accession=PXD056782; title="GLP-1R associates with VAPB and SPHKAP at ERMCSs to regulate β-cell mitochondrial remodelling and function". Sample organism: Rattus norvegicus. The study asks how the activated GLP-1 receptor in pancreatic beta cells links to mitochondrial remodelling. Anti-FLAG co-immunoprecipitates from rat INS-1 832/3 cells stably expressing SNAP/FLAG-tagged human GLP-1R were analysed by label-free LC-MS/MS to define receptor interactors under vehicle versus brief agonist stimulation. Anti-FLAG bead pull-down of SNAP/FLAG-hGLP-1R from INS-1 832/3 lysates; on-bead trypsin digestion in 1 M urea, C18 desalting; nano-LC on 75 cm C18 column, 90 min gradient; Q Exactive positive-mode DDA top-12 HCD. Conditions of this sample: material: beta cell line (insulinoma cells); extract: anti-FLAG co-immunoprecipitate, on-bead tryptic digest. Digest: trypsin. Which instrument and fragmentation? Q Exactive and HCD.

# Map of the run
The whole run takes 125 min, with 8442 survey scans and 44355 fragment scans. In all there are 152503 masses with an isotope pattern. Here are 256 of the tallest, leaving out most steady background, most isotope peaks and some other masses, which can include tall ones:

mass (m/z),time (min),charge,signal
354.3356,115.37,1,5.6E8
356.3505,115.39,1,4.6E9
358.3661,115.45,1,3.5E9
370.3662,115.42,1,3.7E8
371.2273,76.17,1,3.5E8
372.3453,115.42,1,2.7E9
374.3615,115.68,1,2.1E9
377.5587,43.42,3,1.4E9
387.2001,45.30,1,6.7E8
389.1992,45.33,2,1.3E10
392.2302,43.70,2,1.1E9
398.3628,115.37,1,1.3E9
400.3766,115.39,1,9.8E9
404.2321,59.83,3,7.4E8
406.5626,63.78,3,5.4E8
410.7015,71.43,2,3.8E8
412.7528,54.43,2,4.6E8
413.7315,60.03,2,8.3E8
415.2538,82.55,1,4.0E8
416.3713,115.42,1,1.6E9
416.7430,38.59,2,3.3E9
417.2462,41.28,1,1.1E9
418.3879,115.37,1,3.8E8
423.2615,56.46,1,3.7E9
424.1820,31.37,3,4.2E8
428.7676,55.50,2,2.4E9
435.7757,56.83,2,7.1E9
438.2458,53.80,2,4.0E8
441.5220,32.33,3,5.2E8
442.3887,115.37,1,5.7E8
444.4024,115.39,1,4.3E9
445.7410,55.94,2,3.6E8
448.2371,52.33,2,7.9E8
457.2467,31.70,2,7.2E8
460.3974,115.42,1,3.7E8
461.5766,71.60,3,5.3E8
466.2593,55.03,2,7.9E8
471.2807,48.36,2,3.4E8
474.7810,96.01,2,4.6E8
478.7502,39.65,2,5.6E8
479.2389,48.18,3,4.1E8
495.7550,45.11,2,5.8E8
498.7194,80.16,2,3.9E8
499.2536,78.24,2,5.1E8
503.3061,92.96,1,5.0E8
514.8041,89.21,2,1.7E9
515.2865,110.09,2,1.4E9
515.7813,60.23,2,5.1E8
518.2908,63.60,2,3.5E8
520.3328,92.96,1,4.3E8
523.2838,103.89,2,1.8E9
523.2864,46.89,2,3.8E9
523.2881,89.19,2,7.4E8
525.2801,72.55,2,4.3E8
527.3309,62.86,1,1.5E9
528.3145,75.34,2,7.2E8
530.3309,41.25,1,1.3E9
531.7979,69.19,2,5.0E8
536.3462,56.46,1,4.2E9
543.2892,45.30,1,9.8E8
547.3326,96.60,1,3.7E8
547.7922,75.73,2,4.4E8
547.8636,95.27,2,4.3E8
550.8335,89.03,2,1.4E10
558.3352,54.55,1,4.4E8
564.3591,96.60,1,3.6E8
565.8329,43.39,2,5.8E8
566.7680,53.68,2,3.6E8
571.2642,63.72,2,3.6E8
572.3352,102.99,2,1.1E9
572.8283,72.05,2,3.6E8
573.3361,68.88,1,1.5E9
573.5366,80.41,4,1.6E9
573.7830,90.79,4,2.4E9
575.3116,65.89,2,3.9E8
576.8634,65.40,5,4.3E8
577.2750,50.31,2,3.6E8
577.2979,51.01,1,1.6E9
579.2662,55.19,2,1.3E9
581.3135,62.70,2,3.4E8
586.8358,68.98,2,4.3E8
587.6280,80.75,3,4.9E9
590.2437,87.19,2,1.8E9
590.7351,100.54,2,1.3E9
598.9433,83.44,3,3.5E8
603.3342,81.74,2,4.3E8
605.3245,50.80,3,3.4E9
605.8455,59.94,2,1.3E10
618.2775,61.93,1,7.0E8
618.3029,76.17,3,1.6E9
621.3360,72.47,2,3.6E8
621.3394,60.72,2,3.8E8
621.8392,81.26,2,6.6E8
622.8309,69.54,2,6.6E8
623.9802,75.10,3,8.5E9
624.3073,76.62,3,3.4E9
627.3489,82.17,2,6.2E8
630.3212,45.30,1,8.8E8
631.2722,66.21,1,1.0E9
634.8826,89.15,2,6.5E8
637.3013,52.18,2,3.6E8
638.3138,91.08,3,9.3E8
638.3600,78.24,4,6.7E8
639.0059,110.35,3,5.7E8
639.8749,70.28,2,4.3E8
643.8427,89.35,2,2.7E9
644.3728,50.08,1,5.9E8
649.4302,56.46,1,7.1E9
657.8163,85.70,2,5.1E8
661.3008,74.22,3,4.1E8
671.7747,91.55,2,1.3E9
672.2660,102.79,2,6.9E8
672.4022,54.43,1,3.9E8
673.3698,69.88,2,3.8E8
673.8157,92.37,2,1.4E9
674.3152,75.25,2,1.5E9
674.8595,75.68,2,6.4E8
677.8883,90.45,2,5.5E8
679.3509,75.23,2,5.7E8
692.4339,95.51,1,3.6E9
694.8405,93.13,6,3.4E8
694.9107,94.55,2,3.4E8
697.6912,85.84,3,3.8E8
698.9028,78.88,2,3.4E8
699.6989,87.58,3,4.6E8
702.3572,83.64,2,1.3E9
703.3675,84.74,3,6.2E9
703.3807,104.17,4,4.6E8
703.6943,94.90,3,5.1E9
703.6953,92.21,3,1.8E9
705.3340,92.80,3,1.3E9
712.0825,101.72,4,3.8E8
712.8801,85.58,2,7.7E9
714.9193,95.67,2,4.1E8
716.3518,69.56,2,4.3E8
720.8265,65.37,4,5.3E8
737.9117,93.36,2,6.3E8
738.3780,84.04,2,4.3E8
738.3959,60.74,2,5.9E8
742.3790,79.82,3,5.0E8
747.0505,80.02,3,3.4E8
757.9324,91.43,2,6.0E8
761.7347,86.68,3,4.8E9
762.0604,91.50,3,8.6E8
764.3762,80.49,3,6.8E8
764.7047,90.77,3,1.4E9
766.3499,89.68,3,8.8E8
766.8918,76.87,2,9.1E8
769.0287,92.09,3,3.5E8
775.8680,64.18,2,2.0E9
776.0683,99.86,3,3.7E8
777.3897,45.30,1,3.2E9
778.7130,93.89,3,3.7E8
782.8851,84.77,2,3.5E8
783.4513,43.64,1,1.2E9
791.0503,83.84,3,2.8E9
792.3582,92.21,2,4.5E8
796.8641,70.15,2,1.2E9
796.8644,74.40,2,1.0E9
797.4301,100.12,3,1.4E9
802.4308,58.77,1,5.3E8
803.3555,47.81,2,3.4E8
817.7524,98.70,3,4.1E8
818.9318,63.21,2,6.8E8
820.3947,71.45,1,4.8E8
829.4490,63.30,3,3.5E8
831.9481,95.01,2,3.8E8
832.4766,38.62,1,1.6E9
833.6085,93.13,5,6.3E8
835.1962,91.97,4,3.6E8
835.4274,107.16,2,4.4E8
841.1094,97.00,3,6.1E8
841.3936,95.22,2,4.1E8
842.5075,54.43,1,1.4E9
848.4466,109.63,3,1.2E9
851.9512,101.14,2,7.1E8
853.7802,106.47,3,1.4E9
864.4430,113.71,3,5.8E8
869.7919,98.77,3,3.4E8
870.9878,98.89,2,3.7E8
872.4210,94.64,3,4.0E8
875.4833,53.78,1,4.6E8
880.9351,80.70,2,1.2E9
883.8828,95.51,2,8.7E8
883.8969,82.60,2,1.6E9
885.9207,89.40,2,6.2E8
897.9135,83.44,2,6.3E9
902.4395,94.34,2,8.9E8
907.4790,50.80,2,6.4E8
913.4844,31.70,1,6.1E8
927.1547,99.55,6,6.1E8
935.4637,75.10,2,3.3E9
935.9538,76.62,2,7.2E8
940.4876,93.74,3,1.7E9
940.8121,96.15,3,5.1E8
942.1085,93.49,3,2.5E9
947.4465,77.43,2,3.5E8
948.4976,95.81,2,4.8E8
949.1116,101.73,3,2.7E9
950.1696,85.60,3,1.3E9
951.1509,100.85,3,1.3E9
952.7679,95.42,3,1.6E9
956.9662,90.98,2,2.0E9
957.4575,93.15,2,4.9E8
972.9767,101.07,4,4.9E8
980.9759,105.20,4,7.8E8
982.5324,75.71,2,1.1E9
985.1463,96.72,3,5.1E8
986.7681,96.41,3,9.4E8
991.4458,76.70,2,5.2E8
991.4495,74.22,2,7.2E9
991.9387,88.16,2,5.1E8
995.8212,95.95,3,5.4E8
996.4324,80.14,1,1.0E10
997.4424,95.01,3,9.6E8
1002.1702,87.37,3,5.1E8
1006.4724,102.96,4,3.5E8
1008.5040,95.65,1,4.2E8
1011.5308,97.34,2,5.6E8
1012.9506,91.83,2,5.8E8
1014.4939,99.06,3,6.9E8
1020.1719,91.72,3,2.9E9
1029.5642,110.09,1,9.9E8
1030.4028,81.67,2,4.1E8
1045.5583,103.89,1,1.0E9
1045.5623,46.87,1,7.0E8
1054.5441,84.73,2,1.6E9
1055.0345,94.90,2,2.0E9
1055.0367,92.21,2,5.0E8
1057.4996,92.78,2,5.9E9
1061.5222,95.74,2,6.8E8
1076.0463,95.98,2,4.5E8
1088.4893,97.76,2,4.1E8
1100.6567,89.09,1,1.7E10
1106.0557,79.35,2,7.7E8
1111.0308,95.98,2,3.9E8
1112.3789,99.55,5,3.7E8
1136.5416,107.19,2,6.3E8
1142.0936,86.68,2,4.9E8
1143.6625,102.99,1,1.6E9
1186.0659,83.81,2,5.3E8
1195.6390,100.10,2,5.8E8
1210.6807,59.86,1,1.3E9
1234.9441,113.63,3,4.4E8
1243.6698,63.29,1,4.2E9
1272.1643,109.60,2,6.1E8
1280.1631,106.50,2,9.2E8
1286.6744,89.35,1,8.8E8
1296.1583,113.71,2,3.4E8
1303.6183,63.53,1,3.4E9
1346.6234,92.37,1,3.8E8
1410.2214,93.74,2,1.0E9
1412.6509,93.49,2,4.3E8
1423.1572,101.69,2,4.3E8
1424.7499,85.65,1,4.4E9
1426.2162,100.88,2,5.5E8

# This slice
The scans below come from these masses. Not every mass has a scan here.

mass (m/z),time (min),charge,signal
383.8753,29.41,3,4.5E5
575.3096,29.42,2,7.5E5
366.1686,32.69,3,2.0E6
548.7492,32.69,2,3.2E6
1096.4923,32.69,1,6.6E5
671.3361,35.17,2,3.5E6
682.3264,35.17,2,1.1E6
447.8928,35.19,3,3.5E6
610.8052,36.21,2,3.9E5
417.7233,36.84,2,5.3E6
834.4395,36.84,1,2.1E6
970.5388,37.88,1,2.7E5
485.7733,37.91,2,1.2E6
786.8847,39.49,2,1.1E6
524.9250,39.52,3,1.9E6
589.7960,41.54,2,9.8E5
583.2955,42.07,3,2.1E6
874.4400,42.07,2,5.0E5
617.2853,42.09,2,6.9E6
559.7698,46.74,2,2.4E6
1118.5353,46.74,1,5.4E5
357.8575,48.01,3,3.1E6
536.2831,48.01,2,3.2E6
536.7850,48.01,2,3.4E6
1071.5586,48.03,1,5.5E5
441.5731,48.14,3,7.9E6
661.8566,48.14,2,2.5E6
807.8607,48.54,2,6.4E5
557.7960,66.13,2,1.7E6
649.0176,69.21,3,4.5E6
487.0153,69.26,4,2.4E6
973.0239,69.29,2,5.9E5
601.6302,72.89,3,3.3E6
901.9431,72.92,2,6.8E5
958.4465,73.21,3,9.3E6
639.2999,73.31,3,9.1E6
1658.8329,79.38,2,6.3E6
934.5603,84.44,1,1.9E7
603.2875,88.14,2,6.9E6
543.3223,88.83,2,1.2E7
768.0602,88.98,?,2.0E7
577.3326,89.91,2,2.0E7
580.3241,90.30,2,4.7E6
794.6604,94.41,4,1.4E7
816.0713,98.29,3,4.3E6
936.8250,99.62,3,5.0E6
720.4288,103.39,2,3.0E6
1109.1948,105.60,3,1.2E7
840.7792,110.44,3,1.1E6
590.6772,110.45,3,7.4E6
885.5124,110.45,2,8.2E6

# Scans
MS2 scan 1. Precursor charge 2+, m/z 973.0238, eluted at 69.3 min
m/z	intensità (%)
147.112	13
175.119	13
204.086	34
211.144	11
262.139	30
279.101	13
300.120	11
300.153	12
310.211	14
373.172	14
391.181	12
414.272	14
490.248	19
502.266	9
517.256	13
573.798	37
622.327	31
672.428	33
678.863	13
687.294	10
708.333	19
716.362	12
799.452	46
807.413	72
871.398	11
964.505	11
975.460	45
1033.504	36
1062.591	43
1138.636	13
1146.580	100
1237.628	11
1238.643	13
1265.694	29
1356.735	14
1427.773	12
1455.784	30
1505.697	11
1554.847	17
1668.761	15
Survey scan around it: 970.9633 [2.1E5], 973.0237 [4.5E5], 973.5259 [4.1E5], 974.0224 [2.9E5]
Fragment matches: y1 +K at 147.112, y2 +D at 262.139, y3 +E at 391.181, y4 +V at 490.248, y7 +PLV at 799.452, y10 +PEL at 1138.636, b6 at 708.333, b7 +V at 807.413, b9 +PE at 1033.504, b9++ at 517.256, b10 +L at 1146.580, b10++ at 573.798, b11++ +P at 622.327, b12 +L at 1356.735, b12++ at 678.863, b13 +V at 1455.784, b14 +V at 1554.847, y3-H2O at 373.172, prec-NH3++ at 964.505, internal LP at 211.144, internal PLV at 310.211
Likeliest peptide: GHRVEEVPELPLVVEDK
Estimated confidence: 0.99

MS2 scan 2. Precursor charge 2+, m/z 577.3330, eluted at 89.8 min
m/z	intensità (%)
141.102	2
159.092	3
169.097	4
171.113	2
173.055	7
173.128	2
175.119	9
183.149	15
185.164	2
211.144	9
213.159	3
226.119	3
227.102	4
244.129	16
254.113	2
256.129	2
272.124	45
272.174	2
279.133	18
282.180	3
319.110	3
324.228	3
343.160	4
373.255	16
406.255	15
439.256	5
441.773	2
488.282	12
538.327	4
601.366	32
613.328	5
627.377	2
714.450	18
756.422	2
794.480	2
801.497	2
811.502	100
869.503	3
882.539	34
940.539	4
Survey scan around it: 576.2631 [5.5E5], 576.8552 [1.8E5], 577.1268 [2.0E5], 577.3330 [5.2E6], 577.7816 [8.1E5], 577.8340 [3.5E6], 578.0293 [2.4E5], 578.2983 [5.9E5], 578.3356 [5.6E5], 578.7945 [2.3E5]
Fragment matches: y1 +R at 175.119, y3 +VV at 373.255, y4 +D at 488.282, y5 +I at 601.366, y6 +I at 714.450, y7 +P at 811.502, y7++ at 406.255, y8 +A at 882.539, y8++ at 441.773, b2 +N[+0.9840]G at 173.055, b3 +V at 272.124, b4 +A at 343.160, y7-NH3 at 794.480, b3-H2O at 254.113, a3 at 244.129, internal AP-CO at 141.102, internal AP at 169.097, internal VA at 171.113, internal PI-CO at 183.149, internal PI at 211.144, internal API at 282.180, internal PII at 324.228, internal PIID at 439.256, internal PIIDV at 538.327
Likeliest peptide: N[+0.9840]GVAPIIDVVR
Estimated confidence: 0.98

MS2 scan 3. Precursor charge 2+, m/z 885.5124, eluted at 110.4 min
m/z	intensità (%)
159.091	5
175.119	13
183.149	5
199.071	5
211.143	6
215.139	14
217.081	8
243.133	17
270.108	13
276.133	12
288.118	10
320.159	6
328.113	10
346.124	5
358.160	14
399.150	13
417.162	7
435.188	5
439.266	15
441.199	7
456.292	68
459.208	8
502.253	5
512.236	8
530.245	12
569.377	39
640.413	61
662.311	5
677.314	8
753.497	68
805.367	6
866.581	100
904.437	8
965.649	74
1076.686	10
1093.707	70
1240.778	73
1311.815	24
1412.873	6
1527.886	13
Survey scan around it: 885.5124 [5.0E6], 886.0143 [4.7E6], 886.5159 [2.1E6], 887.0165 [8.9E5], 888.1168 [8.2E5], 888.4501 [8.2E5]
Fragment matches: y1 +R at 175.119, y4 +PLA at 456.292, y5 +L at 569.377, y6 +A at 640.413, y7 +L at 753.497, y8 +L at 866.581, y9 +V at 965.649, y10 +Q at 1093.707, y11 +F at 1240.778, y12 +A at 1311.815, y13 +T at 1412.873, y14 +D at 1527.886, b2 +LE at 243.133, b3 +D at 358.160, b4 +T at 459.208, b5 +A at 530.245, b6 +F at 677.314, b7 +Q at 805.367, b8 +V at 904.437, y4-NH3 at 439.266, y10-NH3 at 1076.686, b4-H2O at 441.199, b5-H2O at 512.236, a2 at 215.139, a5 at 502.253, internal LP-CO at 183.149, internal DT-H2O at 199.071, internal LP at 211.143, internal DT at 217.081, internal DTA-H2O at 270.108, internal FQ at 276.133, internal DTA at 288.118, internal TAF at 320.159, internal EDT-H2O at 328.113, internal EDT at 346.124, internal EDTA at 417.162, internal DTAF at 435.188
Likeliest peptide: LEDTAFQVLLALPLAR
Estimated confidence: 0.99

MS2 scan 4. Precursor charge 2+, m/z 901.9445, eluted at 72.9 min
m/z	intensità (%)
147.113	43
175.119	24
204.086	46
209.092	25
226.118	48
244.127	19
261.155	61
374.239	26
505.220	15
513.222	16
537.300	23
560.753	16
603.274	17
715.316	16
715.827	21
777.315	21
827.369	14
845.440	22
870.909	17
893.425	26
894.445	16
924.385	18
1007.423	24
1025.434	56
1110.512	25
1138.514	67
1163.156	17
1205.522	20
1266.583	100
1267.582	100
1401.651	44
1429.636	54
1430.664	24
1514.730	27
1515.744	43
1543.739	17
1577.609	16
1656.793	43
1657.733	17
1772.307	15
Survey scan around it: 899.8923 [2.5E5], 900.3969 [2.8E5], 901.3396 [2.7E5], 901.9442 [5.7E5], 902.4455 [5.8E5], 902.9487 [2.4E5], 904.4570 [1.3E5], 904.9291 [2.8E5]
Fragment matches: y1 +K at 147.113, y2 +N at 261.155, y3 +L at 374.239, y4 +Y at 537.300, b5 at 603.274, b7 +AC at 777.315, b8 +F at 924.385, b9 +T at 1025.434, b9++ at 513.222, b10 +L at 1138.514, b11 +Q at 1266.583, b12 +Y at 1429.636, b12++ at 715.316, b14 +LN at 1656.793, y2-NH3 at 244.127, b9-H2O at 1007.423, b10-H2O++ at 560.753, a12 at 1401.651, prec-NH3++ at 893.425, b11 M+1 at 1267.582
Likeliest peptide: RSTEEACFTLQYLNK
Estimated confidence: 0.99

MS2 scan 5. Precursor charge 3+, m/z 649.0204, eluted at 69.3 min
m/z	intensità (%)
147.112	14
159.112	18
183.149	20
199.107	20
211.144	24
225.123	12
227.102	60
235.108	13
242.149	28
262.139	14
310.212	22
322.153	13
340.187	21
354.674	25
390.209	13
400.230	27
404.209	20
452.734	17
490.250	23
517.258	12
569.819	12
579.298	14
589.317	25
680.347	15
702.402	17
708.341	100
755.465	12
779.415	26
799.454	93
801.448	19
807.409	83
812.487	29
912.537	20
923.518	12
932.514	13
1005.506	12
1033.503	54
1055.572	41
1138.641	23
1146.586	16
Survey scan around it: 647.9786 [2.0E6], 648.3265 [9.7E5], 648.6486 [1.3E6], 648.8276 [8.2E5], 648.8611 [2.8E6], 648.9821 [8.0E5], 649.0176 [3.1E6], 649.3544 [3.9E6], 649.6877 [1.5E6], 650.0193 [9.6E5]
Same neutral mass as scan 1, at another charge and at about the same time. The peaks in common include that scan's b9, b9++, b10, y1, y2, y4, y7 and y10.
Fragment matches: y1 +K at 147.112, y2 +D at 262.139, y4 +VE at 490.250, y5 +V at 589.317, y6 +L at 702.402, y7 +P at 799.454, y7++ at 400.230, y8 +L at 912.537, y10 +PE at 1138.641, y10++ at 569.819, b5 at 579.298, b6 +E at 708.341, b6++ at 354.674, b7 +V at 807.409, b7++ at 404.209, b8++ +P at 452.734, b9 +E at 1033.503, b9++ at 517.258, b10 +L at 1146.586, a6 at 680.347, a7 at 779.415, a9 at 1005.506, internal LP-CO at 183.149, internal PE-CO at 199.107, internal LP at 211.144, internal PE at 227.102, internal PLV at 310.212, internal PEL at 340.187
Likeliest peptide: GHRVEEVPELPLVVEDK
Estimated confidence: 0.99

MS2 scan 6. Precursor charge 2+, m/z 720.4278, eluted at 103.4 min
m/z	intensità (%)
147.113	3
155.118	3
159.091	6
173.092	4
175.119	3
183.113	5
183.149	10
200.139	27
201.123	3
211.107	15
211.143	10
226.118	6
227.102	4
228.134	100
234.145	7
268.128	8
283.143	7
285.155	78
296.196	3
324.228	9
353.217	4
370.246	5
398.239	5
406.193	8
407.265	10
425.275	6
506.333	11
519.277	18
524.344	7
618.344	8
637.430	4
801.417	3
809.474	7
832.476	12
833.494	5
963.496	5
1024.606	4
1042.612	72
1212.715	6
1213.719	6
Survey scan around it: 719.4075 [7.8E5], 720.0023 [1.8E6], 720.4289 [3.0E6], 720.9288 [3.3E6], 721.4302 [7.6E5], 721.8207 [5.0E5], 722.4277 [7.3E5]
Fragment matches: y1 +K at 147.113, y2 +S at 234.145, y4 +GD at 406.193, y5 +L at 519.277, y6 +V at 618.344, y8 +LT at 832.476, y10 +PI at 1042.612, y12 +GI at 1212.715, b2 +NL at 228.134, b3 +G at 285.155, b4 +I at 398.239, y10-H2O at 1024.606, b2-NH3 at 211.107, b3-NH3 at 268.128, a2 at 200.139, a4 at 370.246, internal TV-H2O at 183.113, internal IP-CO at 183.149, internal TV at 201.123, internal IP at 211.143, internal IPI at 324.228, internal PILT at 425.275, internal PILTV at 524.344, internal PILTVL at 637.430, y12 M+1 at 1213.719
Likeliest peptide: NLGIPILTVLGDSK
Estimated confidence: 0.99

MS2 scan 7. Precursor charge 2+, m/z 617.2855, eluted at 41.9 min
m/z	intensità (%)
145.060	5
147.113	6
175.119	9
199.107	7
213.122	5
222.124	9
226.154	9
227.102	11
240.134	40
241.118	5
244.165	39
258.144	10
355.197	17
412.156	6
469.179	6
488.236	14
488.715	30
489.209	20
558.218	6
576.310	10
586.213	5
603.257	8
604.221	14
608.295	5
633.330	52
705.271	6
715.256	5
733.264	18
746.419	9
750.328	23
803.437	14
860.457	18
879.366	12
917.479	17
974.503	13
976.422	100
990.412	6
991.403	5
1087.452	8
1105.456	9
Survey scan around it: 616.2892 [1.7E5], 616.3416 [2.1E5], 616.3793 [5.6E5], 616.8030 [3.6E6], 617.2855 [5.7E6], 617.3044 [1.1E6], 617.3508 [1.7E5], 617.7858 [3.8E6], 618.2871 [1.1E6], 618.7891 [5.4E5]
Fragment matches: y1 +K at 147.113, y2 +P at 244.165, y4 +DE at 488.236, y5 +D at 603.257, y6 +F at 750.328, y7 +E at 879.366, y8 +P at 976.422, y8++ at 488.715, y9 +E at 1105.456, b2 +KE at 258.144, b3 +P at 355.197, b8 at 990.412, b9 +P at 1087.452, y2-H2O at 226.154, b2-H2O at 240.134, b2-NH3 at 241.118, internal EP-CO at 199.107, internal EP at 227.102, internal PEFDD at 604.221, internal PEFDDE at 733.264
Likeliest peptide: KEPEFDDEPK
Estimated confidence: 0.99

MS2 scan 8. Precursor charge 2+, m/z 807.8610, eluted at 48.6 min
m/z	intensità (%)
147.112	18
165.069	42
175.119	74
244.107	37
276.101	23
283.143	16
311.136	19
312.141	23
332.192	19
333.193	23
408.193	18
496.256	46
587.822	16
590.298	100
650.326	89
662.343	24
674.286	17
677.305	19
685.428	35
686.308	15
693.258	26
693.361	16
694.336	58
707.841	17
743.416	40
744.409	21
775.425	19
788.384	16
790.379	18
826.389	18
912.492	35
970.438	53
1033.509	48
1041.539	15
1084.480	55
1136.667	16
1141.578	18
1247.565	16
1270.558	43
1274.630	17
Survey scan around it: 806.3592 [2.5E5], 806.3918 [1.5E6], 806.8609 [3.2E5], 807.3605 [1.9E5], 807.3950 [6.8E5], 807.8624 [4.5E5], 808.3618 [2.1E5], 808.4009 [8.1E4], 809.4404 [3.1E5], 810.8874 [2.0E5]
Fragment matches: y1 +R at 175.119, y7 at 826.389, y9 +GS at 970.438, y10 +N at 1084.480, y11 +W at 1270.558, y12++ +T at 686.308, b2 +GW at 244.107, y12-H2O++ at 677.305
Likeliest peptide: GWTWNGSSNHQANR
Estimated confidence: 0.90

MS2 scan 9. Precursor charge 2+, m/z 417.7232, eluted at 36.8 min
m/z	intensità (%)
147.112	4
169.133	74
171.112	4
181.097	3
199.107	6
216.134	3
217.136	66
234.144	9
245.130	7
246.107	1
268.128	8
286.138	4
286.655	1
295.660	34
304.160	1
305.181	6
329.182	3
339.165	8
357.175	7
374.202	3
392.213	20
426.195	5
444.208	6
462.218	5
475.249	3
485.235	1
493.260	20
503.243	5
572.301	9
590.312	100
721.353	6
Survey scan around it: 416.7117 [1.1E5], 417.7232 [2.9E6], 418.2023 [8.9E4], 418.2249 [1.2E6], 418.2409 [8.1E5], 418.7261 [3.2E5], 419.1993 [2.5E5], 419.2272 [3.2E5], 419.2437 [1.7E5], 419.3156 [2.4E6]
Fragment matches: y1 +K at 147.112, y2 +S at 234.144, y3 +A at 305.181, y4 +S at 392.213, y5 +T at 493.260, y6 +P at 590.312, y6++ at 295.660, y7 +M at 721.353, b2 +IM at 245.130, y2-H2O at 216.134, y4-H2O at 374.202, y5-H2O at 475.249, y6-H2O at 572.301, y6-H2O++ at 286.655, a2 at 217.136, internal PT-CO at 171.112, internal PT-H2O at 181.097, internal PT at 199.107, internal SAS at 246.107, internal PTS-H2O at 268.128, internal PTS at 286.138, internal PTSA at 357.175, internal PTSAS at 444.208
Likeliest peptide: IMPTSASK
Estimated confidence: 0.99

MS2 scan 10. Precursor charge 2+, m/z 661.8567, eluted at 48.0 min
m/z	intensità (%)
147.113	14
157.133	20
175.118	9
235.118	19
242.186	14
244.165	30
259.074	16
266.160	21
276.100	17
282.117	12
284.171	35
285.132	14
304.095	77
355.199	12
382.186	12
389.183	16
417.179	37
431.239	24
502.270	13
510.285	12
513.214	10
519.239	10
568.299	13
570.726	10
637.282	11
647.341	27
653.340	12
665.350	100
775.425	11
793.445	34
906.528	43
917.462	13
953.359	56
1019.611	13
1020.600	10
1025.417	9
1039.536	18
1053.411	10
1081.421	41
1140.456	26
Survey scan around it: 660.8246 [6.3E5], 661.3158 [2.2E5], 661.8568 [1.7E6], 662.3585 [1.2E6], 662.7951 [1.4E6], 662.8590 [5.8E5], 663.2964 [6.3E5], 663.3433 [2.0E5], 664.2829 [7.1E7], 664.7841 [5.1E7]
Fragment matches: y1 +K at 147.113, y6 at 665.350, y7 +K at 793.445, y8 +L at 906.528, y6-H2O at 647.341, y7-H2O at 775.425, b6-NH3 at 513.214, prec-NH3++ at 653.340
Likeliest peptide: SGGSQLKSFGQVK
Estimated confidence: 0.90

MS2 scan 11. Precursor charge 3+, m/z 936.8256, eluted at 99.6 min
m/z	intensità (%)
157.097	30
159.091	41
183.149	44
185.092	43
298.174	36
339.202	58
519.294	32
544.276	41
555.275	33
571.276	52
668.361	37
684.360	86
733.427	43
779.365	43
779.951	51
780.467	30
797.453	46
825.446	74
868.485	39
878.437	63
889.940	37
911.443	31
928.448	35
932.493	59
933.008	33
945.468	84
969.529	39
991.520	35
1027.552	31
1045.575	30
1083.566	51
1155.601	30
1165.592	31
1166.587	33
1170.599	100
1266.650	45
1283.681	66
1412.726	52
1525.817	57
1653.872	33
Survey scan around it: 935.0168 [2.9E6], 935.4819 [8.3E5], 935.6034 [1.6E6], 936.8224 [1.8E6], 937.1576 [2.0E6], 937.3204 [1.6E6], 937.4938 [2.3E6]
Fragment matches: y4 at 571.276, y5 +L at 684.360, y6 +I at 797.453, y7 +A at 868.485, y8 +T at 969.529, y9 +N at 1083.566, y10 +S at 1170.599, y12 +EL at 1412.726, y14 +QL at 1653.872, b2 +SP at 185.092, b3 +L at 298.174, b5 +QE at 555.275, b6 +L at 668.361, b8 +YN at 945.468, b10 +PI at 1155.601, b8-NH3 at 928.448, b11-NH3 at 1266.650, a2 at 157.097, internal PLQ at 339.202
Likeliest peptide: SPLQELYNPIQLELSNTAILHQMR
Estimated confidence: 0.99

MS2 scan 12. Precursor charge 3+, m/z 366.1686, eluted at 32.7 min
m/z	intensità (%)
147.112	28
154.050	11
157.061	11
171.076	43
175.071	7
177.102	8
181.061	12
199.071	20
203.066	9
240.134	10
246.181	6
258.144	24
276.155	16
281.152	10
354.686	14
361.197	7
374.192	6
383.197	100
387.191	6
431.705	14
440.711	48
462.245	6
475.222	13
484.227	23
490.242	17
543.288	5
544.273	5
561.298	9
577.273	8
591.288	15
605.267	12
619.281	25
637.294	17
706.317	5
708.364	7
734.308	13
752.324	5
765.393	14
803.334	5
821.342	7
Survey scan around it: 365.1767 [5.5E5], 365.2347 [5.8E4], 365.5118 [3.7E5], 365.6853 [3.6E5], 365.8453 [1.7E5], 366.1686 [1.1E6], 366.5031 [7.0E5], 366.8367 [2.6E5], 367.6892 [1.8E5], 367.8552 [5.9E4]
Fragment matches: y1 +K at 147.112, y2 +E at 276.155, y4 +RE at 561.298, y4++ at 281.152, y5 +F at 708.364, y5++ at 354.686, y6 +G at 765.393, y6++ at 383.197, y7++ +D at 440.711, y8++ +S at 484.227, b7 at 821.342, y2-H2O at 258.144, y3-H2O at 387.191, y4-H2O at 543.288, y4-NH3 at 544.273, y6-H2O++ at 374.192, y7-H2O++ at 431.705, y8-H2O++ at 475.222, b2-H2O at 199.071, b7-H2O at 803.334, internal SD-CO at 175.071, internal SD at 203.066, internal GFR at 361.197, internal GFRE at 490.242
Likeliest peptide: ESDGFREEK
Estimated confidence: 0.99

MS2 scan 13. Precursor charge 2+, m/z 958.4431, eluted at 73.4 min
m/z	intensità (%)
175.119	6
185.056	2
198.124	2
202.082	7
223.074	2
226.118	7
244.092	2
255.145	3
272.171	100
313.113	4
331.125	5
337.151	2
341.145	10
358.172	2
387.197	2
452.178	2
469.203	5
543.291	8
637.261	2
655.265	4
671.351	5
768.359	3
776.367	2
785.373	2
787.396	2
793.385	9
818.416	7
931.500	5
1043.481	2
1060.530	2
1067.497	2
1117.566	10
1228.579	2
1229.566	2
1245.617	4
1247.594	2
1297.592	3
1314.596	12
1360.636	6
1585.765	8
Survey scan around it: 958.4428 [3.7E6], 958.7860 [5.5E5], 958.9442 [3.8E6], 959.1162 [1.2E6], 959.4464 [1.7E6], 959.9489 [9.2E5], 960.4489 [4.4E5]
Fragment matches: y1 +R at 175.119, y2 +P at 272.171, y3 +D at 387.197, y5 +GV at 543.291, y6 +Q at 671.351, y7 +F at 818.416, y8 +L at 931.500, y9 +E at 1060.530, y10 +G at 1117.566, y11 +Q at 1245.617, y12 +D at 1360.636, y14 +PQ at 1585.765, y14++ at 793.385, b2 +NS at 202.082, b3 +E at 331.125, y2-NH3 at 255.145, y11-NH3 at 1228.579, b2-NH3 at 185.056, b3-H2O at 313.113, internal PQ-CO at 198.124, internal PQ at 226.118, internal QD at 244.092, internal PQD at 341.145, internal PQDQ at 469.203, internal PQDQGE at 655.265
Likeliest peptide: NSEPQDQGELFQGVDPR
Estimated confidence: 0.99

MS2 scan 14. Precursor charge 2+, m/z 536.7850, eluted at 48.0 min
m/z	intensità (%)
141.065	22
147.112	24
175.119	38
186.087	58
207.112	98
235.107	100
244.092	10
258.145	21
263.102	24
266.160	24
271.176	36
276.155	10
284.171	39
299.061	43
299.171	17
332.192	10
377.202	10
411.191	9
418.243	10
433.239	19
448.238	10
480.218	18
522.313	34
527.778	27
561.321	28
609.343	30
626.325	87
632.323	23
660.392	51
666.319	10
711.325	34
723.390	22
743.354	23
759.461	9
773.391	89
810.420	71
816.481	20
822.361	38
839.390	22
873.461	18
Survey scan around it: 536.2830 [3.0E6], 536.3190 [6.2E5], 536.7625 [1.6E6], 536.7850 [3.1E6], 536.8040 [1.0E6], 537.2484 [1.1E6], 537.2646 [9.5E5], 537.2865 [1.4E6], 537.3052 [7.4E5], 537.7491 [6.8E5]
Fragment matches: y1 +K at 147.112, y2 +H at 284.171, y6 at 626.325, y7 +F at 773.391, b3 +GGA at 186.087, b4 +L at 299.171, y2-H2O at 266.160, a4 at 271.176, internal GGE at 244.092
Likeliest peptide: GGALFGGEVHK isolated at M+1
Estimated confidence: 0.99

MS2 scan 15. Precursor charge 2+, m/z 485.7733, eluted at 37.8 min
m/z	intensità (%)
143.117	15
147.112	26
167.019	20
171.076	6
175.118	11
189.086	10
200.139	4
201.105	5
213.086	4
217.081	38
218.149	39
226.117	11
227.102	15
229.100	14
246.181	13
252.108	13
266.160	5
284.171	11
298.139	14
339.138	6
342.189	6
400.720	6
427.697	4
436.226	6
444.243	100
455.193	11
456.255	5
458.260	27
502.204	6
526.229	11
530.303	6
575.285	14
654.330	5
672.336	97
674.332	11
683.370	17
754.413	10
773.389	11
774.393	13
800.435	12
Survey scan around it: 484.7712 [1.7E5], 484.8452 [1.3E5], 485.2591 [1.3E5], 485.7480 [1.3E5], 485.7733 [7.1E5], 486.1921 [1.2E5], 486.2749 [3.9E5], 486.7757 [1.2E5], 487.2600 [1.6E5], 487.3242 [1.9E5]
Fragment matches: y1 +K at 147.112, y2 +A at 218.149, y4 +PE at 444.243, y5 +M at 575.285, y6 +P at 672.336, y7 +K at 800.435, y7++ at 400.720, y2-H2O at 200.139, y6-H2O at 654.330, a2 at 143.117, internal PM-CO at 201.105, internal PE at 227.102, internal PM at 229.100, internal PEA at 298.139, internal PMPE at 455.193, internal PMPEA at 526.229
Likeliest peptide: GLKPMPEAK
Estimated confidence: 0.99

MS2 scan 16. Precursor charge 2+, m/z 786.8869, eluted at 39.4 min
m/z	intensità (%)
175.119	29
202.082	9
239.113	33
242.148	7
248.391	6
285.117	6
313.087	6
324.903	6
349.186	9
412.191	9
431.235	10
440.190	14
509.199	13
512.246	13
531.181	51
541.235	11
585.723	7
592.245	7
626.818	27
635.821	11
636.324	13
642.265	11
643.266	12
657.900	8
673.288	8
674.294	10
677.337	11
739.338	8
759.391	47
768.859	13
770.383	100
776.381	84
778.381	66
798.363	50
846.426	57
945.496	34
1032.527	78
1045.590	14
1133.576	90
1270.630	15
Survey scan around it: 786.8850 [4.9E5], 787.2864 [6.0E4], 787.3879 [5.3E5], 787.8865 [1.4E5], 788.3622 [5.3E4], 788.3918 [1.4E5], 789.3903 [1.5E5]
Fragment matches: y1 +R at 175.119, y3 +SS at 349.186, y7 at 759.391, y8 +S at 846.426, y9 +V at 945.496, y10 +S at 1032.527, y11 +T at 1133.576, y12 +H at 1270.630, y12++ at 635.821, b2 +NS at 202.082, b4 +TH at 440.190, b5 +T at 541.235, y12-H2O++ at 626.818, y13-H2O++ at 677.337, b3-H2O at 285.117, a4 at 412.191, internal TH at 239.113, y12++ M+1 at 636.324
Likeliest peptide: NSTHTSVSPAIESSR
Estimated confidence: 0.99

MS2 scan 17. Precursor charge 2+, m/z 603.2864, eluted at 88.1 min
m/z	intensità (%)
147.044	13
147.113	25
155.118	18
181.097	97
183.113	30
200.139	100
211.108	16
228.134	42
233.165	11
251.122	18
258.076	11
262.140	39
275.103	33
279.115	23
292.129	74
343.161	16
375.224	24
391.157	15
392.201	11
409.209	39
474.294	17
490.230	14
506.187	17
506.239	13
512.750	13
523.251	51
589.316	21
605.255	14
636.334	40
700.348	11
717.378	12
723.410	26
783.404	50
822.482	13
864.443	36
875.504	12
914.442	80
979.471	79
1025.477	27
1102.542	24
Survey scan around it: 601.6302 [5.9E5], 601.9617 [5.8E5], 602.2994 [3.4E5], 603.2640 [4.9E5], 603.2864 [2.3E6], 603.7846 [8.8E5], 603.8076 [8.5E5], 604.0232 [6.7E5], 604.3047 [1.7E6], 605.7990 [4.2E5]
Fragment matches: y1 +K at 147.113, y2 +D at 262.140, y3 +F at 409.209, y4 +N at 523.251, y5 +L at 636.334, y6 +F at 783.404, y6++ at 392.201, y7 +M at 914.442, b2 +YQ at 292.129, y8-NH3 at 1025.477, y8-H2O++ at 512.750, b2-NH3 at 275.103, internal MFLN at 506.239
Likeliest peptide: YQMFLNFDK
Estimated confidence: 0.99
Probably co-isolated: NLDFQDVLDK [z=2] - b2 at 228.134, b3 at 343.161, y3 at 375.224, y4 at 474.294, b4 at 490.230, y5 at 589.316, y6 at 717.378, y7 at 864.443, y8 at 979.471

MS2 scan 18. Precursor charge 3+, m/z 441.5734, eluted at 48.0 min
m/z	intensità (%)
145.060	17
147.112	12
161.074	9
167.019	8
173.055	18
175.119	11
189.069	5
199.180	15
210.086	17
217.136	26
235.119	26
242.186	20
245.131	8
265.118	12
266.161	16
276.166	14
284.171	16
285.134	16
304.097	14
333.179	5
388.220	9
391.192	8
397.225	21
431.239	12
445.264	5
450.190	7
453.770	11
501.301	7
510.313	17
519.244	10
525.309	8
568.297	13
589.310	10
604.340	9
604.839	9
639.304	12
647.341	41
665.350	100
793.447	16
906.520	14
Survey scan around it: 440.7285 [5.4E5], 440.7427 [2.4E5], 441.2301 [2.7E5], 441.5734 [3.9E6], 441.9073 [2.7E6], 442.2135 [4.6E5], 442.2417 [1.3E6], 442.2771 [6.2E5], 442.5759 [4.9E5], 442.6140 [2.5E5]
The same neutral mass as scan 10, at another charge and at about the same time. The peaks in common include scan 10's y1, y6, y7 and y8.
Fragment matches: y1 +K at 147.112, y6 at 665.350, y6++ at 333.179, y7 +K at 793.447, y7++ at 397.225, y8 +L at 906.520, y8++ at 453.770, b2 +SG at 145.060, y6-H2O at 647.341, y7-H2O++ at 388.220, y8-NH3++ at 445.264
Likeliest peptide: SGGSQLKSFGQVK
Estimated confidence: 0.90

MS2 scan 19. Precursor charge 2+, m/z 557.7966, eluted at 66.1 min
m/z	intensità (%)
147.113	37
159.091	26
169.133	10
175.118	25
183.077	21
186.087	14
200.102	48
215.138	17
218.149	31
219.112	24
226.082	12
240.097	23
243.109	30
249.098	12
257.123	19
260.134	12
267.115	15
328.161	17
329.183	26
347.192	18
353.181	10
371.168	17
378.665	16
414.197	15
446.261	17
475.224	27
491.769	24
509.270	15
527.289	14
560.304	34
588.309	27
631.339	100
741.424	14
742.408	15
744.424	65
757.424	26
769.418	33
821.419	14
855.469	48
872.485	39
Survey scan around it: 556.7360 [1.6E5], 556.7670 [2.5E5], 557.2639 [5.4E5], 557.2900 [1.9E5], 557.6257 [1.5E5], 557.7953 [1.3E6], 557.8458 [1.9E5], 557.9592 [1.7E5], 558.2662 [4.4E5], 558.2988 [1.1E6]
Fragment matches: y1 +K at 147.113, y2 +A at 218.149, y3 +E at 347.192, y4 +V at 446.261, y5 +N at 560.304, y6 +A at 631.339, y7 +L at 744.424, y8 +Q at 872.485, b2 +[+43.0058]-AQ at 243.109, b3 +Q at 371.168, y3-H2O at 329.183, y9-H2O++ at 491.769, b2-NH3 at 226.082, internal AN at 186.087, internal QQ at 257.123, internal ANVE at 414.197
Likeliest peptide: [+43.0058]-AQQLANVEAK
Estimated confidence: 0.80

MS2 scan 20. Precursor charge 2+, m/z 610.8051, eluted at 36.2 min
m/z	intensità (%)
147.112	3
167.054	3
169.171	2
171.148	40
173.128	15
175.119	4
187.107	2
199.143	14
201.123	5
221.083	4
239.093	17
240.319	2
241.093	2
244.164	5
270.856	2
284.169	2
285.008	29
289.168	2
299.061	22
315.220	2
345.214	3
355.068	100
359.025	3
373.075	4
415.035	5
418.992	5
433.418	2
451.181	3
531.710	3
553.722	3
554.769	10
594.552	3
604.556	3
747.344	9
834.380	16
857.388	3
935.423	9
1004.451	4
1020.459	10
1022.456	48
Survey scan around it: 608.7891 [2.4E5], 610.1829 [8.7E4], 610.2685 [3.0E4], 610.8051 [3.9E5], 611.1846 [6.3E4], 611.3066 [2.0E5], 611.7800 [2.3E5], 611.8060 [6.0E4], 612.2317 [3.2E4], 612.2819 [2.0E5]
Fragment matches: y1 +K at 147.112, y2 +P at 244.164, y3 +T at 345.214, y7 at 747.344, y8 +S at 834.380, y9 +T at 935.423, y10 +S at 1022.456, b2 +VV at 199.143, y10-H2O at 1004.451, a2 at 171.148
Likeliest peptide: VVSTSGTEDTPK
Estimated confidence: 0.99

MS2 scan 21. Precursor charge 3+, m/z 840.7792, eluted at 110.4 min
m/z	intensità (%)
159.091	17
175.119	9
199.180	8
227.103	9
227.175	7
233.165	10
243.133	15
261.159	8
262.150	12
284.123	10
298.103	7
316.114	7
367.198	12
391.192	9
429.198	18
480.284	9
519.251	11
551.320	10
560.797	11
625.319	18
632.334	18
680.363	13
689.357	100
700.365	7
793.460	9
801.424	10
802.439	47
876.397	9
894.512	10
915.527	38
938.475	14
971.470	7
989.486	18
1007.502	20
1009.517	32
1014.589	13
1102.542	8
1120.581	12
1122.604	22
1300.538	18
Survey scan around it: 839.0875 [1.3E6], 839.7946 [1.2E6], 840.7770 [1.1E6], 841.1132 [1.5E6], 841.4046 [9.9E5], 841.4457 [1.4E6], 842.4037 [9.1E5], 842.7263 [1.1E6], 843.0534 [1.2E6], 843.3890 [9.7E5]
Fragment matches: y1 +R at 175.119, y2 +S at 262.150, y3 +E at 391.192, y4 +Q at 519.251, y5 +L at 632.334, y6 +G at 689.357, y7 +L at 802.439, y8 +L at 915.527, y9 +V at 1014.589, b2 +FL at 261.159, b10 at 1007.502, b11 +L at 1120.581, b10-H2O at 989.486, a2 at 233.165, internal IL-CO at 199.180, internal IL at 227.175, internal LE at 243.133, internal EAD-H2O at 298.103, internal EAD at 316.114, internal LEAD at 429.198
Likeliest peptide: FLGGTTDTTILEADAVLLGLQESR
Estimated confidence: 0.99

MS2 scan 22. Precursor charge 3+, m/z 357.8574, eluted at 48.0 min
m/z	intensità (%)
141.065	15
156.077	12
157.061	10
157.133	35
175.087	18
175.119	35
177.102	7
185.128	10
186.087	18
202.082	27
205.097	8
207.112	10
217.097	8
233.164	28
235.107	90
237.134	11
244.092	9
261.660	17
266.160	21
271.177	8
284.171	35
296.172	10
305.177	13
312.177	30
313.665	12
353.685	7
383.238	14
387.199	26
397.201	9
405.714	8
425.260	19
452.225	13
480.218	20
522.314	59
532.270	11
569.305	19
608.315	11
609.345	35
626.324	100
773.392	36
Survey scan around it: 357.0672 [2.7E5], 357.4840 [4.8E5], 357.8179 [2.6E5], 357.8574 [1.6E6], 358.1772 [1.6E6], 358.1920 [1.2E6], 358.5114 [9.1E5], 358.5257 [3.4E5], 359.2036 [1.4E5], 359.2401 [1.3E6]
Fragment matches: y2 +HK at 284.171, y3 +V at 383.238, y5 +GE at 569.305, y6 +G at 626.324, y6++ at 313.665, y7 +F at 773.392, y7++ at 387.199, b3 +GGA at 186.087, y2-H2O at 266.160, y6-H2O at 608.315, internal GGE at 244.092
Likeliest peptide: GGALFGGEVHK
Estimated confidence: 0.99

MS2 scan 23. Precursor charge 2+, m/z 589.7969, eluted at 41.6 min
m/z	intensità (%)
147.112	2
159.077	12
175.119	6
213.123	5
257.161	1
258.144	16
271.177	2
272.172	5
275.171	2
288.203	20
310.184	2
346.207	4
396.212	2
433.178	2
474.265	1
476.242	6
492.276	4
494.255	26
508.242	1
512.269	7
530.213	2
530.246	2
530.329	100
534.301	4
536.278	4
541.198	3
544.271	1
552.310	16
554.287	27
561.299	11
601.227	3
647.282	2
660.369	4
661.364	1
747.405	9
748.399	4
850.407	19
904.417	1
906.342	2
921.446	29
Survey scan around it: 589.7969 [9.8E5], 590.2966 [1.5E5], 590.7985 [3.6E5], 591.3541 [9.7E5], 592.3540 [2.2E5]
Fragment matches: y1 +K at 147.112, y2 +Q at 275.171, y3 +A at 346.207, y4 +Q at 474.265, y5 +S at 561.299, y6 +V at 660.369, y7 +S at 747.405, y8 +C at 850.407, y9 +A at 921.446, b2 +TG at 159.077, b3 +V at 258.144, b10 at 904.417, y2-H2O at 257.161, y5-NH3 at 544.271
Likeliest peptide: TGVACSVSQAQK
Estimated confidence: 0.99

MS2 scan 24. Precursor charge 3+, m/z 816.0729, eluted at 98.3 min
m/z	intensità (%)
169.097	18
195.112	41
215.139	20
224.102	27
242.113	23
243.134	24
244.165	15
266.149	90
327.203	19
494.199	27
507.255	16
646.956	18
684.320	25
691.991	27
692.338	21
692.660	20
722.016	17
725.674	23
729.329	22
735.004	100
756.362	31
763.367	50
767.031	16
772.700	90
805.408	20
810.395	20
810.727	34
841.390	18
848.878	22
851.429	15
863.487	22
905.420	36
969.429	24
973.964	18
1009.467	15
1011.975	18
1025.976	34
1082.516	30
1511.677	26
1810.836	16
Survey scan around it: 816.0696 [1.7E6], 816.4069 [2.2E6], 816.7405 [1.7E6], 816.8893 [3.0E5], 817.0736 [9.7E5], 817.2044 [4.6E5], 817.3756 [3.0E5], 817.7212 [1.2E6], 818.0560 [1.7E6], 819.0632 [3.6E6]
Fragment matches: nothing assigned
Likeliest peptide: unknown

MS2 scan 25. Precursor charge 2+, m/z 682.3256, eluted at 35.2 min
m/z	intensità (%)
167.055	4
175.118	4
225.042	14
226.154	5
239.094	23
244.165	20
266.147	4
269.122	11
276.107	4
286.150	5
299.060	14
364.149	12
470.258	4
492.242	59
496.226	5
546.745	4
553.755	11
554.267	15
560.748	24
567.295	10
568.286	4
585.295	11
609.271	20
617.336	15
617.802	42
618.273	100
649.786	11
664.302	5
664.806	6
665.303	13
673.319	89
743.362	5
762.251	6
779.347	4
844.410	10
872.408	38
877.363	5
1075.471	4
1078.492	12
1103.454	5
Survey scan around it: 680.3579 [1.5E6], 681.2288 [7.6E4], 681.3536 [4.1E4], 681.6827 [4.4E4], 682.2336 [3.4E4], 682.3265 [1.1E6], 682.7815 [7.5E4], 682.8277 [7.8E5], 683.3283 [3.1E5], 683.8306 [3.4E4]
Fragment matches: y2 +PK at 244.165, y4 +PE[+21.9819] at 492.242, y7 +SAE at 779.347, y10 +EAV at 1078.492, y11++ +R at 617.802, b2 +ER at 286.150, b5 +EAV at 585.295, b7 +SA at 743.362, b8 +E at 872.408, b10++ +PE[+21.9819] at 560.748, b11++ +P at 609.271, y2-H2O at 226.154, b2-NH3 at 269.122, b10-NH3 at 1103.454, a8 at 844.410, prec-H2O++ at 673.319
Likeliest peptide: EREAVSAEPEPK, carrying a sodium ion in place of a proton (+21.982 Da) at an undetermined site
Estimated confidence: 0.90

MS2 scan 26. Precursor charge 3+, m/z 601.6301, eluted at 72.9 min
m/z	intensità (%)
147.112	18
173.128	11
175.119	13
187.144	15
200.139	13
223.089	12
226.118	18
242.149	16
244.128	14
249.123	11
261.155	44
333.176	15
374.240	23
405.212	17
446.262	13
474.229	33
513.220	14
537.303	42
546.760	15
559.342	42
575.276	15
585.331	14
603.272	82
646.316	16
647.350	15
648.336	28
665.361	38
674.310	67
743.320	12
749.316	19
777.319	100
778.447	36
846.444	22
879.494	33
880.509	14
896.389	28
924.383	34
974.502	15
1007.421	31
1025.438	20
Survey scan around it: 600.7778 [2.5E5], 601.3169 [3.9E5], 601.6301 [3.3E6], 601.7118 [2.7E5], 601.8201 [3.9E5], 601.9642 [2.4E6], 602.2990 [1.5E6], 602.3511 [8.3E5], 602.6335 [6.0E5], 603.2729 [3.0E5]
The same neutral mass as scan 4, in a different charge state and at about the same time. Recurring here: that scan's b7, b8, b9, b9++, y1, y2, y3 and y4.
Fragment matches: y1 +K at 147.112, y2 +N at 261.155, y3 +L at 374.240, y4 +Y at 537.303, y5 +Q at 665.361, y6 +L at 778.447, y7 +T at 879.494, b4 at 474.229, b5 +E at 603.272, b6 +A at 674.310, b7 +C at 777.319, b8 +F at 924.383, b9 +T at 1025.438, b9++ at 513.220, y2-NH3 at 244.128, y5-NH3 at 648.336, b9-H2O at 1007.421, a5 at 575.276, a6 at 646.316, a8 at 896.389, internal LQ at 242.149, internal FT at 249.123, internal LQY at 405.212
Likeliest peptide: RSTEEACFTLQYLNK
Estimated confidence: 0.99

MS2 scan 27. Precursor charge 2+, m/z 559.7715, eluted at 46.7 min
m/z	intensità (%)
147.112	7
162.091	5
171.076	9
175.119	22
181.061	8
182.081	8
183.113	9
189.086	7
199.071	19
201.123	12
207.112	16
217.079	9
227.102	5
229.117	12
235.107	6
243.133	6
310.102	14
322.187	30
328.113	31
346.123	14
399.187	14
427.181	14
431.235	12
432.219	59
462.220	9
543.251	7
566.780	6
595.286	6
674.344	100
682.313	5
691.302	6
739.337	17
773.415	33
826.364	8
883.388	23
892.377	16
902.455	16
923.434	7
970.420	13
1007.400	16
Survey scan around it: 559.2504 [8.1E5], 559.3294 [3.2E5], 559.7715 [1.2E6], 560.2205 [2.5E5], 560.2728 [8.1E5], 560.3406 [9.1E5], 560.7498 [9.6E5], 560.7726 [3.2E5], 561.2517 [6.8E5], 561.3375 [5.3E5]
Fragment matches: y1 +R at 175.119, y4 +GAE at 432.219, y6 +LE at 674.344, y7 +V at 773.415, y8 +E at 902.455, b2 +ES at 217.079, b3 +E at 346.123, y5-H2O at 543.251, b2-H2O at 199.071, b3-H2O at 328.113, b4-H2O at 427.181, a2 at 189.086, internal EV-CO at 201.123, internal EV at 229.117, internal LE at 243.133
Likeliest peptide: ESEVLEGAER
Estimated confidence: 0.99

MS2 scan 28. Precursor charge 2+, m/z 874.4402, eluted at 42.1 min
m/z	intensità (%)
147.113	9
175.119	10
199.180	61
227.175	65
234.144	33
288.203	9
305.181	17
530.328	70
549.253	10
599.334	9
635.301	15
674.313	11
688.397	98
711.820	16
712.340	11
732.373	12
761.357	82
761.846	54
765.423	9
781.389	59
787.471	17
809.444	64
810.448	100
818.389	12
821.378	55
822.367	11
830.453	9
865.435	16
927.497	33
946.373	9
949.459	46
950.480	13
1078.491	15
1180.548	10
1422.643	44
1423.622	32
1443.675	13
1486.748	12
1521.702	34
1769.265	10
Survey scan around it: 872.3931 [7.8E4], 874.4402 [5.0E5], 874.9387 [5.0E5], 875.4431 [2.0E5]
Fragment matches: y1 +K at 147.113, y2 +S at 234.144, y3 +A at 305.181, y6 +SQD at 635.301, y9 +KGE at 949.459, y10 +E at 1078.491, y14 at 1422.643, y14++ at 711.820, y15 +V at 1521.702, y15++ at 761.357, b2 +II at 227.175, b14 at 1443.675, y13-H2O++ at 674.313, a2 at 199.180, prec-H2O++ at 865.435
Likeliest peptide: IIVGDATEKGESQDASK
Estimated confidence: 0.99

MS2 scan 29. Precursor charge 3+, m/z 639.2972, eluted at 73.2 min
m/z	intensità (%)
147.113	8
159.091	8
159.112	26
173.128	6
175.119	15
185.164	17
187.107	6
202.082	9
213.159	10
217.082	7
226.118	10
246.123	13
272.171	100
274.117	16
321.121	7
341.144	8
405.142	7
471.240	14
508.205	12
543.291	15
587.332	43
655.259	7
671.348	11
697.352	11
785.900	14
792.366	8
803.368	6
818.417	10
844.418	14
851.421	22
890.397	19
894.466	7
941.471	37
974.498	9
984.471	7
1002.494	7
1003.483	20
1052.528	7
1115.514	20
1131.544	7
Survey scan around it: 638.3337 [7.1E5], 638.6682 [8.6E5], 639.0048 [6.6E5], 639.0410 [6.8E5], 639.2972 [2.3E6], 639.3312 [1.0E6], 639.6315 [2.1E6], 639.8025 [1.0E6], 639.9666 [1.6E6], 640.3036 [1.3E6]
The same neutral mass as scan 13, at another charge and at about the same time. Recurring here: scan 13's b2, y1, y2, y5, y6 and y7.
Fragment matches: y1 +R at 175.119, y2 +P at 272.171, y5 +GVD at 543.291, y6 +Q at 671.348, y7 +F at 818.417, b2 +NS at 202.082, internal PQD at 341.144
Likeliest peptide: NSEPQDQGELFQGVDPR
Estimated confidence: 0.90

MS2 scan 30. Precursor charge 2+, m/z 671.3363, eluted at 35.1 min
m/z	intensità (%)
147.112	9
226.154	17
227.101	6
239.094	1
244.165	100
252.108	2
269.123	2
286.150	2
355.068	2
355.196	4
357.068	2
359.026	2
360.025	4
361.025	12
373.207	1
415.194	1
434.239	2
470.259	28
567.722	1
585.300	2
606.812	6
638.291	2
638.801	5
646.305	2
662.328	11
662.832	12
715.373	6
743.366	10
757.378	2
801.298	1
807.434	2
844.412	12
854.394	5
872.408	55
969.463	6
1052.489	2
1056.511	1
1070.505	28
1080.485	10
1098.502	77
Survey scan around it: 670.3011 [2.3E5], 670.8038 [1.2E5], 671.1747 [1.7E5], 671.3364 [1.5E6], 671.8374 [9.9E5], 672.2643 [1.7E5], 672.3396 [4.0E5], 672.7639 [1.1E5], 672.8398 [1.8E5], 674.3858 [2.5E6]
Relative to scan 25, the neutral mass is about 21.98 Da lighter. The peaks in common include scan 25's b2, b5, b7, b8 and y2. Moved by the same mass, divided by the ion's charge: that scan's y4 to 470.259, y7 to 757.378, y10 to 1056.511, y11++ to 606.812.
Fragment matches: y1 +K at 147.112, y2 +P at 244.165, y3 +E at 373.207, y4 +P at 470.259, y7 +SAE at 757.378, y10 +EAV at 1056.511, y11++ +R at 606.812, b2 +ER at 286.150, b3 +E at 415.194, b5 +AV at 585.300, b7 +SA at 743.366, b8 +E at 872.408, b9 +P at 969.463, b10 +E at 1098.502, y2-H2O at 226.154, y3-H2O at 355.196, b2-NH3 at 269.123, b8-H2O at 854.394, b10-H2O at 1080.485, a7 at 715.373, a8 at 844.412, a10 at 1070.505, prec-H2O++ at 662.328, internal EP at 227.101, prec-H2O++ M+1 at 662.832
Likeliest peptide: EREAVSAEPEPK
Estimated confidence: 0.99

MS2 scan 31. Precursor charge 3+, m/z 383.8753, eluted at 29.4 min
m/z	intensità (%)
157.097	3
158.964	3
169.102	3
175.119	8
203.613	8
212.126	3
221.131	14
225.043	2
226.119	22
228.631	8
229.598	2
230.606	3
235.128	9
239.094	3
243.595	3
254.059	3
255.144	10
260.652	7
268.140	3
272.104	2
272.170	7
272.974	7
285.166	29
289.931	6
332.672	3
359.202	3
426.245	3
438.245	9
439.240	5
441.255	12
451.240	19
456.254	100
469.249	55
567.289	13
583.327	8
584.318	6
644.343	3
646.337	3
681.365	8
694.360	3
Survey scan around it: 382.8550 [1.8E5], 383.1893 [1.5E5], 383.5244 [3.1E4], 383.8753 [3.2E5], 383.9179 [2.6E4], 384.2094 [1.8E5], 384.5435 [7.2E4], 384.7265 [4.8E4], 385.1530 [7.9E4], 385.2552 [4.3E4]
Fragment matches: y1 +R at 175.119, y2 +P at 272.170, y3 +S at 359.202, y4 +P at 456.254, y4++ at 228.631, y5 +Q at 584.318, y6 +P at 681.365, b2 +RQ at 285.166, b4 +PS at 469.249, b4++ at 235.128, b6 +PQ at 694.360, y2-NH3 at 255.144, y4-H2O at 438.245, y5-NH3 at 567.289, y6-NH3++ at 332.672, b2-NH3 at 268.140, b4-H2O at 451.240, a4 at 441.255, internal QP at 226.119
Likeliest peptide: RQPSPQPSPR
Estimated confidence: 0.99

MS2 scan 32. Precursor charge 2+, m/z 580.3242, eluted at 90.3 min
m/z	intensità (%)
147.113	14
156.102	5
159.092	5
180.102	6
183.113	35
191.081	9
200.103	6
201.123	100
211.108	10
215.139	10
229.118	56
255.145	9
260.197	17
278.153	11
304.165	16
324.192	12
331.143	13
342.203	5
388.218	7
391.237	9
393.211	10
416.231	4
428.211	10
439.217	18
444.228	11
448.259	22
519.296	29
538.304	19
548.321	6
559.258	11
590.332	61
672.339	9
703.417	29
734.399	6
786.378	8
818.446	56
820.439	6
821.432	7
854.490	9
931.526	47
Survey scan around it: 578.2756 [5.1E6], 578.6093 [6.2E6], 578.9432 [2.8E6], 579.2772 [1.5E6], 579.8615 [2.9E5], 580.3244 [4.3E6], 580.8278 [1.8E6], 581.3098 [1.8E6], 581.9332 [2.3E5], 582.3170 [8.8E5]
Fragment matches: y1 +K at 147.113, y2 +I at 260.197, y3 +M at 391.237, y4 +G at 448.259, y5 +A at 519.296, y6 +A at 590.332, y7 +I at 703.417, y8 +D at 818.446, y9 +L at 931.526, b2 +EV at 229.118, b3 +L at 342.203, b2-H2O at 211.108, b3-H2O at 324.192, b4-H2O at 439.217, a2 at 201.123, internal AAG at 200.103, internal AAGM at 331.143
Likeliest peptide: EVLDIAAGMIK
Estimated confidence: 0.99

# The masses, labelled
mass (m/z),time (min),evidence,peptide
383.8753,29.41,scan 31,RQPSPQPSPR
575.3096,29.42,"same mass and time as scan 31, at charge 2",RQPSPQPSPR
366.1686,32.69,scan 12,ESDGFREEK
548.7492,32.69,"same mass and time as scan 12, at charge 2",ESDGFREEK
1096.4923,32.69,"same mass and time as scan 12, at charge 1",ESDGFREEK
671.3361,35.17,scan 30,EREAVSAEPEPK
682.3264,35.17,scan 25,"EREAVSAEPEPK and a sodium ion in place of a proton (+21.982 Da), position not fixed by the fragments"
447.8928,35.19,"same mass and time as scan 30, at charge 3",EREAVSAEPEPK
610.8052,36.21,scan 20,VVSTSGTEDTPK
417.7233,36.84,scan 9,IMPTSASK
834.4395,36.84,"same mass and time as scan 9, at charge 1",IMPTSASK
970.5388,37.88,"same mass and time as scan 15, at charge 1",GLKPMPEAK
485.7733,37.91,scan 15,GLKPMPEAK
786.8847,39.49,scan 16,NSTHTSVSPAIESSR
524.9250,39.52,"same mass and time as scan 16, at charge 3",NSTHTSVSPAIESSR
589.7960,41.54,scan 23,TGVACSVSQAQK
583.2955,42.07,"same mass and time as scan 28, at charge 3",IIVGDATEKGESQDASK
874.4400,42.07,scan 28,IIVGDATEKGESQDASK
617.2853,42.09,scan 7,KEPEFDDEPK
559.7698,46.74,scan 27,ESEVLEGAER
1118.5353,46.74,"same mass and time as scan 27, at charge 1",ESEVLEGAER
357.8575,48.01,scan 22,GGALFGGEVHK
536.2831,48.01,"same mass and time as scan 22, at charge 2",GGALFGGEVHK
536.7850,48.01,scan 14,GGALFGGEVHK isolated at M+1
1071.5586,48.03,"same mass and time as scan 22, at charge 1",GGALFGGEVHK
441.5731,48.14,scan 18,SGGSQLKSFGQVK
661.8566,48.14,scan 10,SGGSQLKSFGQVK
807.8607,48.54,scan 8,GWTWNGSSNHQANR
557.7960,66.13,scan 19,[+43.0058]-AQQLANVEAK (uncertain)
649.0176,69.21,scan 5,GHRVEEVPELPLVVEDK
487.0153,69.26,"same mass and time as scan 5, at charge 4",GHRVEEVPELPLVVEDK
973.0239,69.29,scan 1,GHRVEEVPELPLVVEDK
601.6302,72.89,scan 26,RSTEEACFTLQYLNK
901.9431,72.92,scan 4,RSTEEACFTLQYLNK
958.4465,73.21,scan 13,NSEPQDQGELFQGVDPR
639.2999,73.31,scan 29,NSEPQDQGELFQGVDPR
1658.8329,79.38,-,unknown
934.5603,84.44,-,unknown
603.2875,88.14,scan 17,YQMFLNFDK
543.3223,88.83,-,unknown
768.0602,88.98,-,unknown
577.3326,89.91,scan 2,N[+0.9840]GVAPIIDVVR
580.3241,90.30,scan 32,EVLDIAAGMIK
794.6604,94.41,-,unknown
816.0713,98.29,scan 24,unknown
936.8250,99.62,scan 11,SPLQELYNPIQLELSNTAILHQMR
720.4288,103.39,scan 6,NLGIPILTVLGDSK
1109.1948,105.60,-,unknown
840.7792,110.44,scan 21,FLGGTTDTTILEADAVLLGLQESR
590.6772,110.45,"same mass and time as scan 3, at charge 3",LEDTAFQVLLALPLAR
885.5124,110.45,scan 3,LEDTAFQVLLALPLAR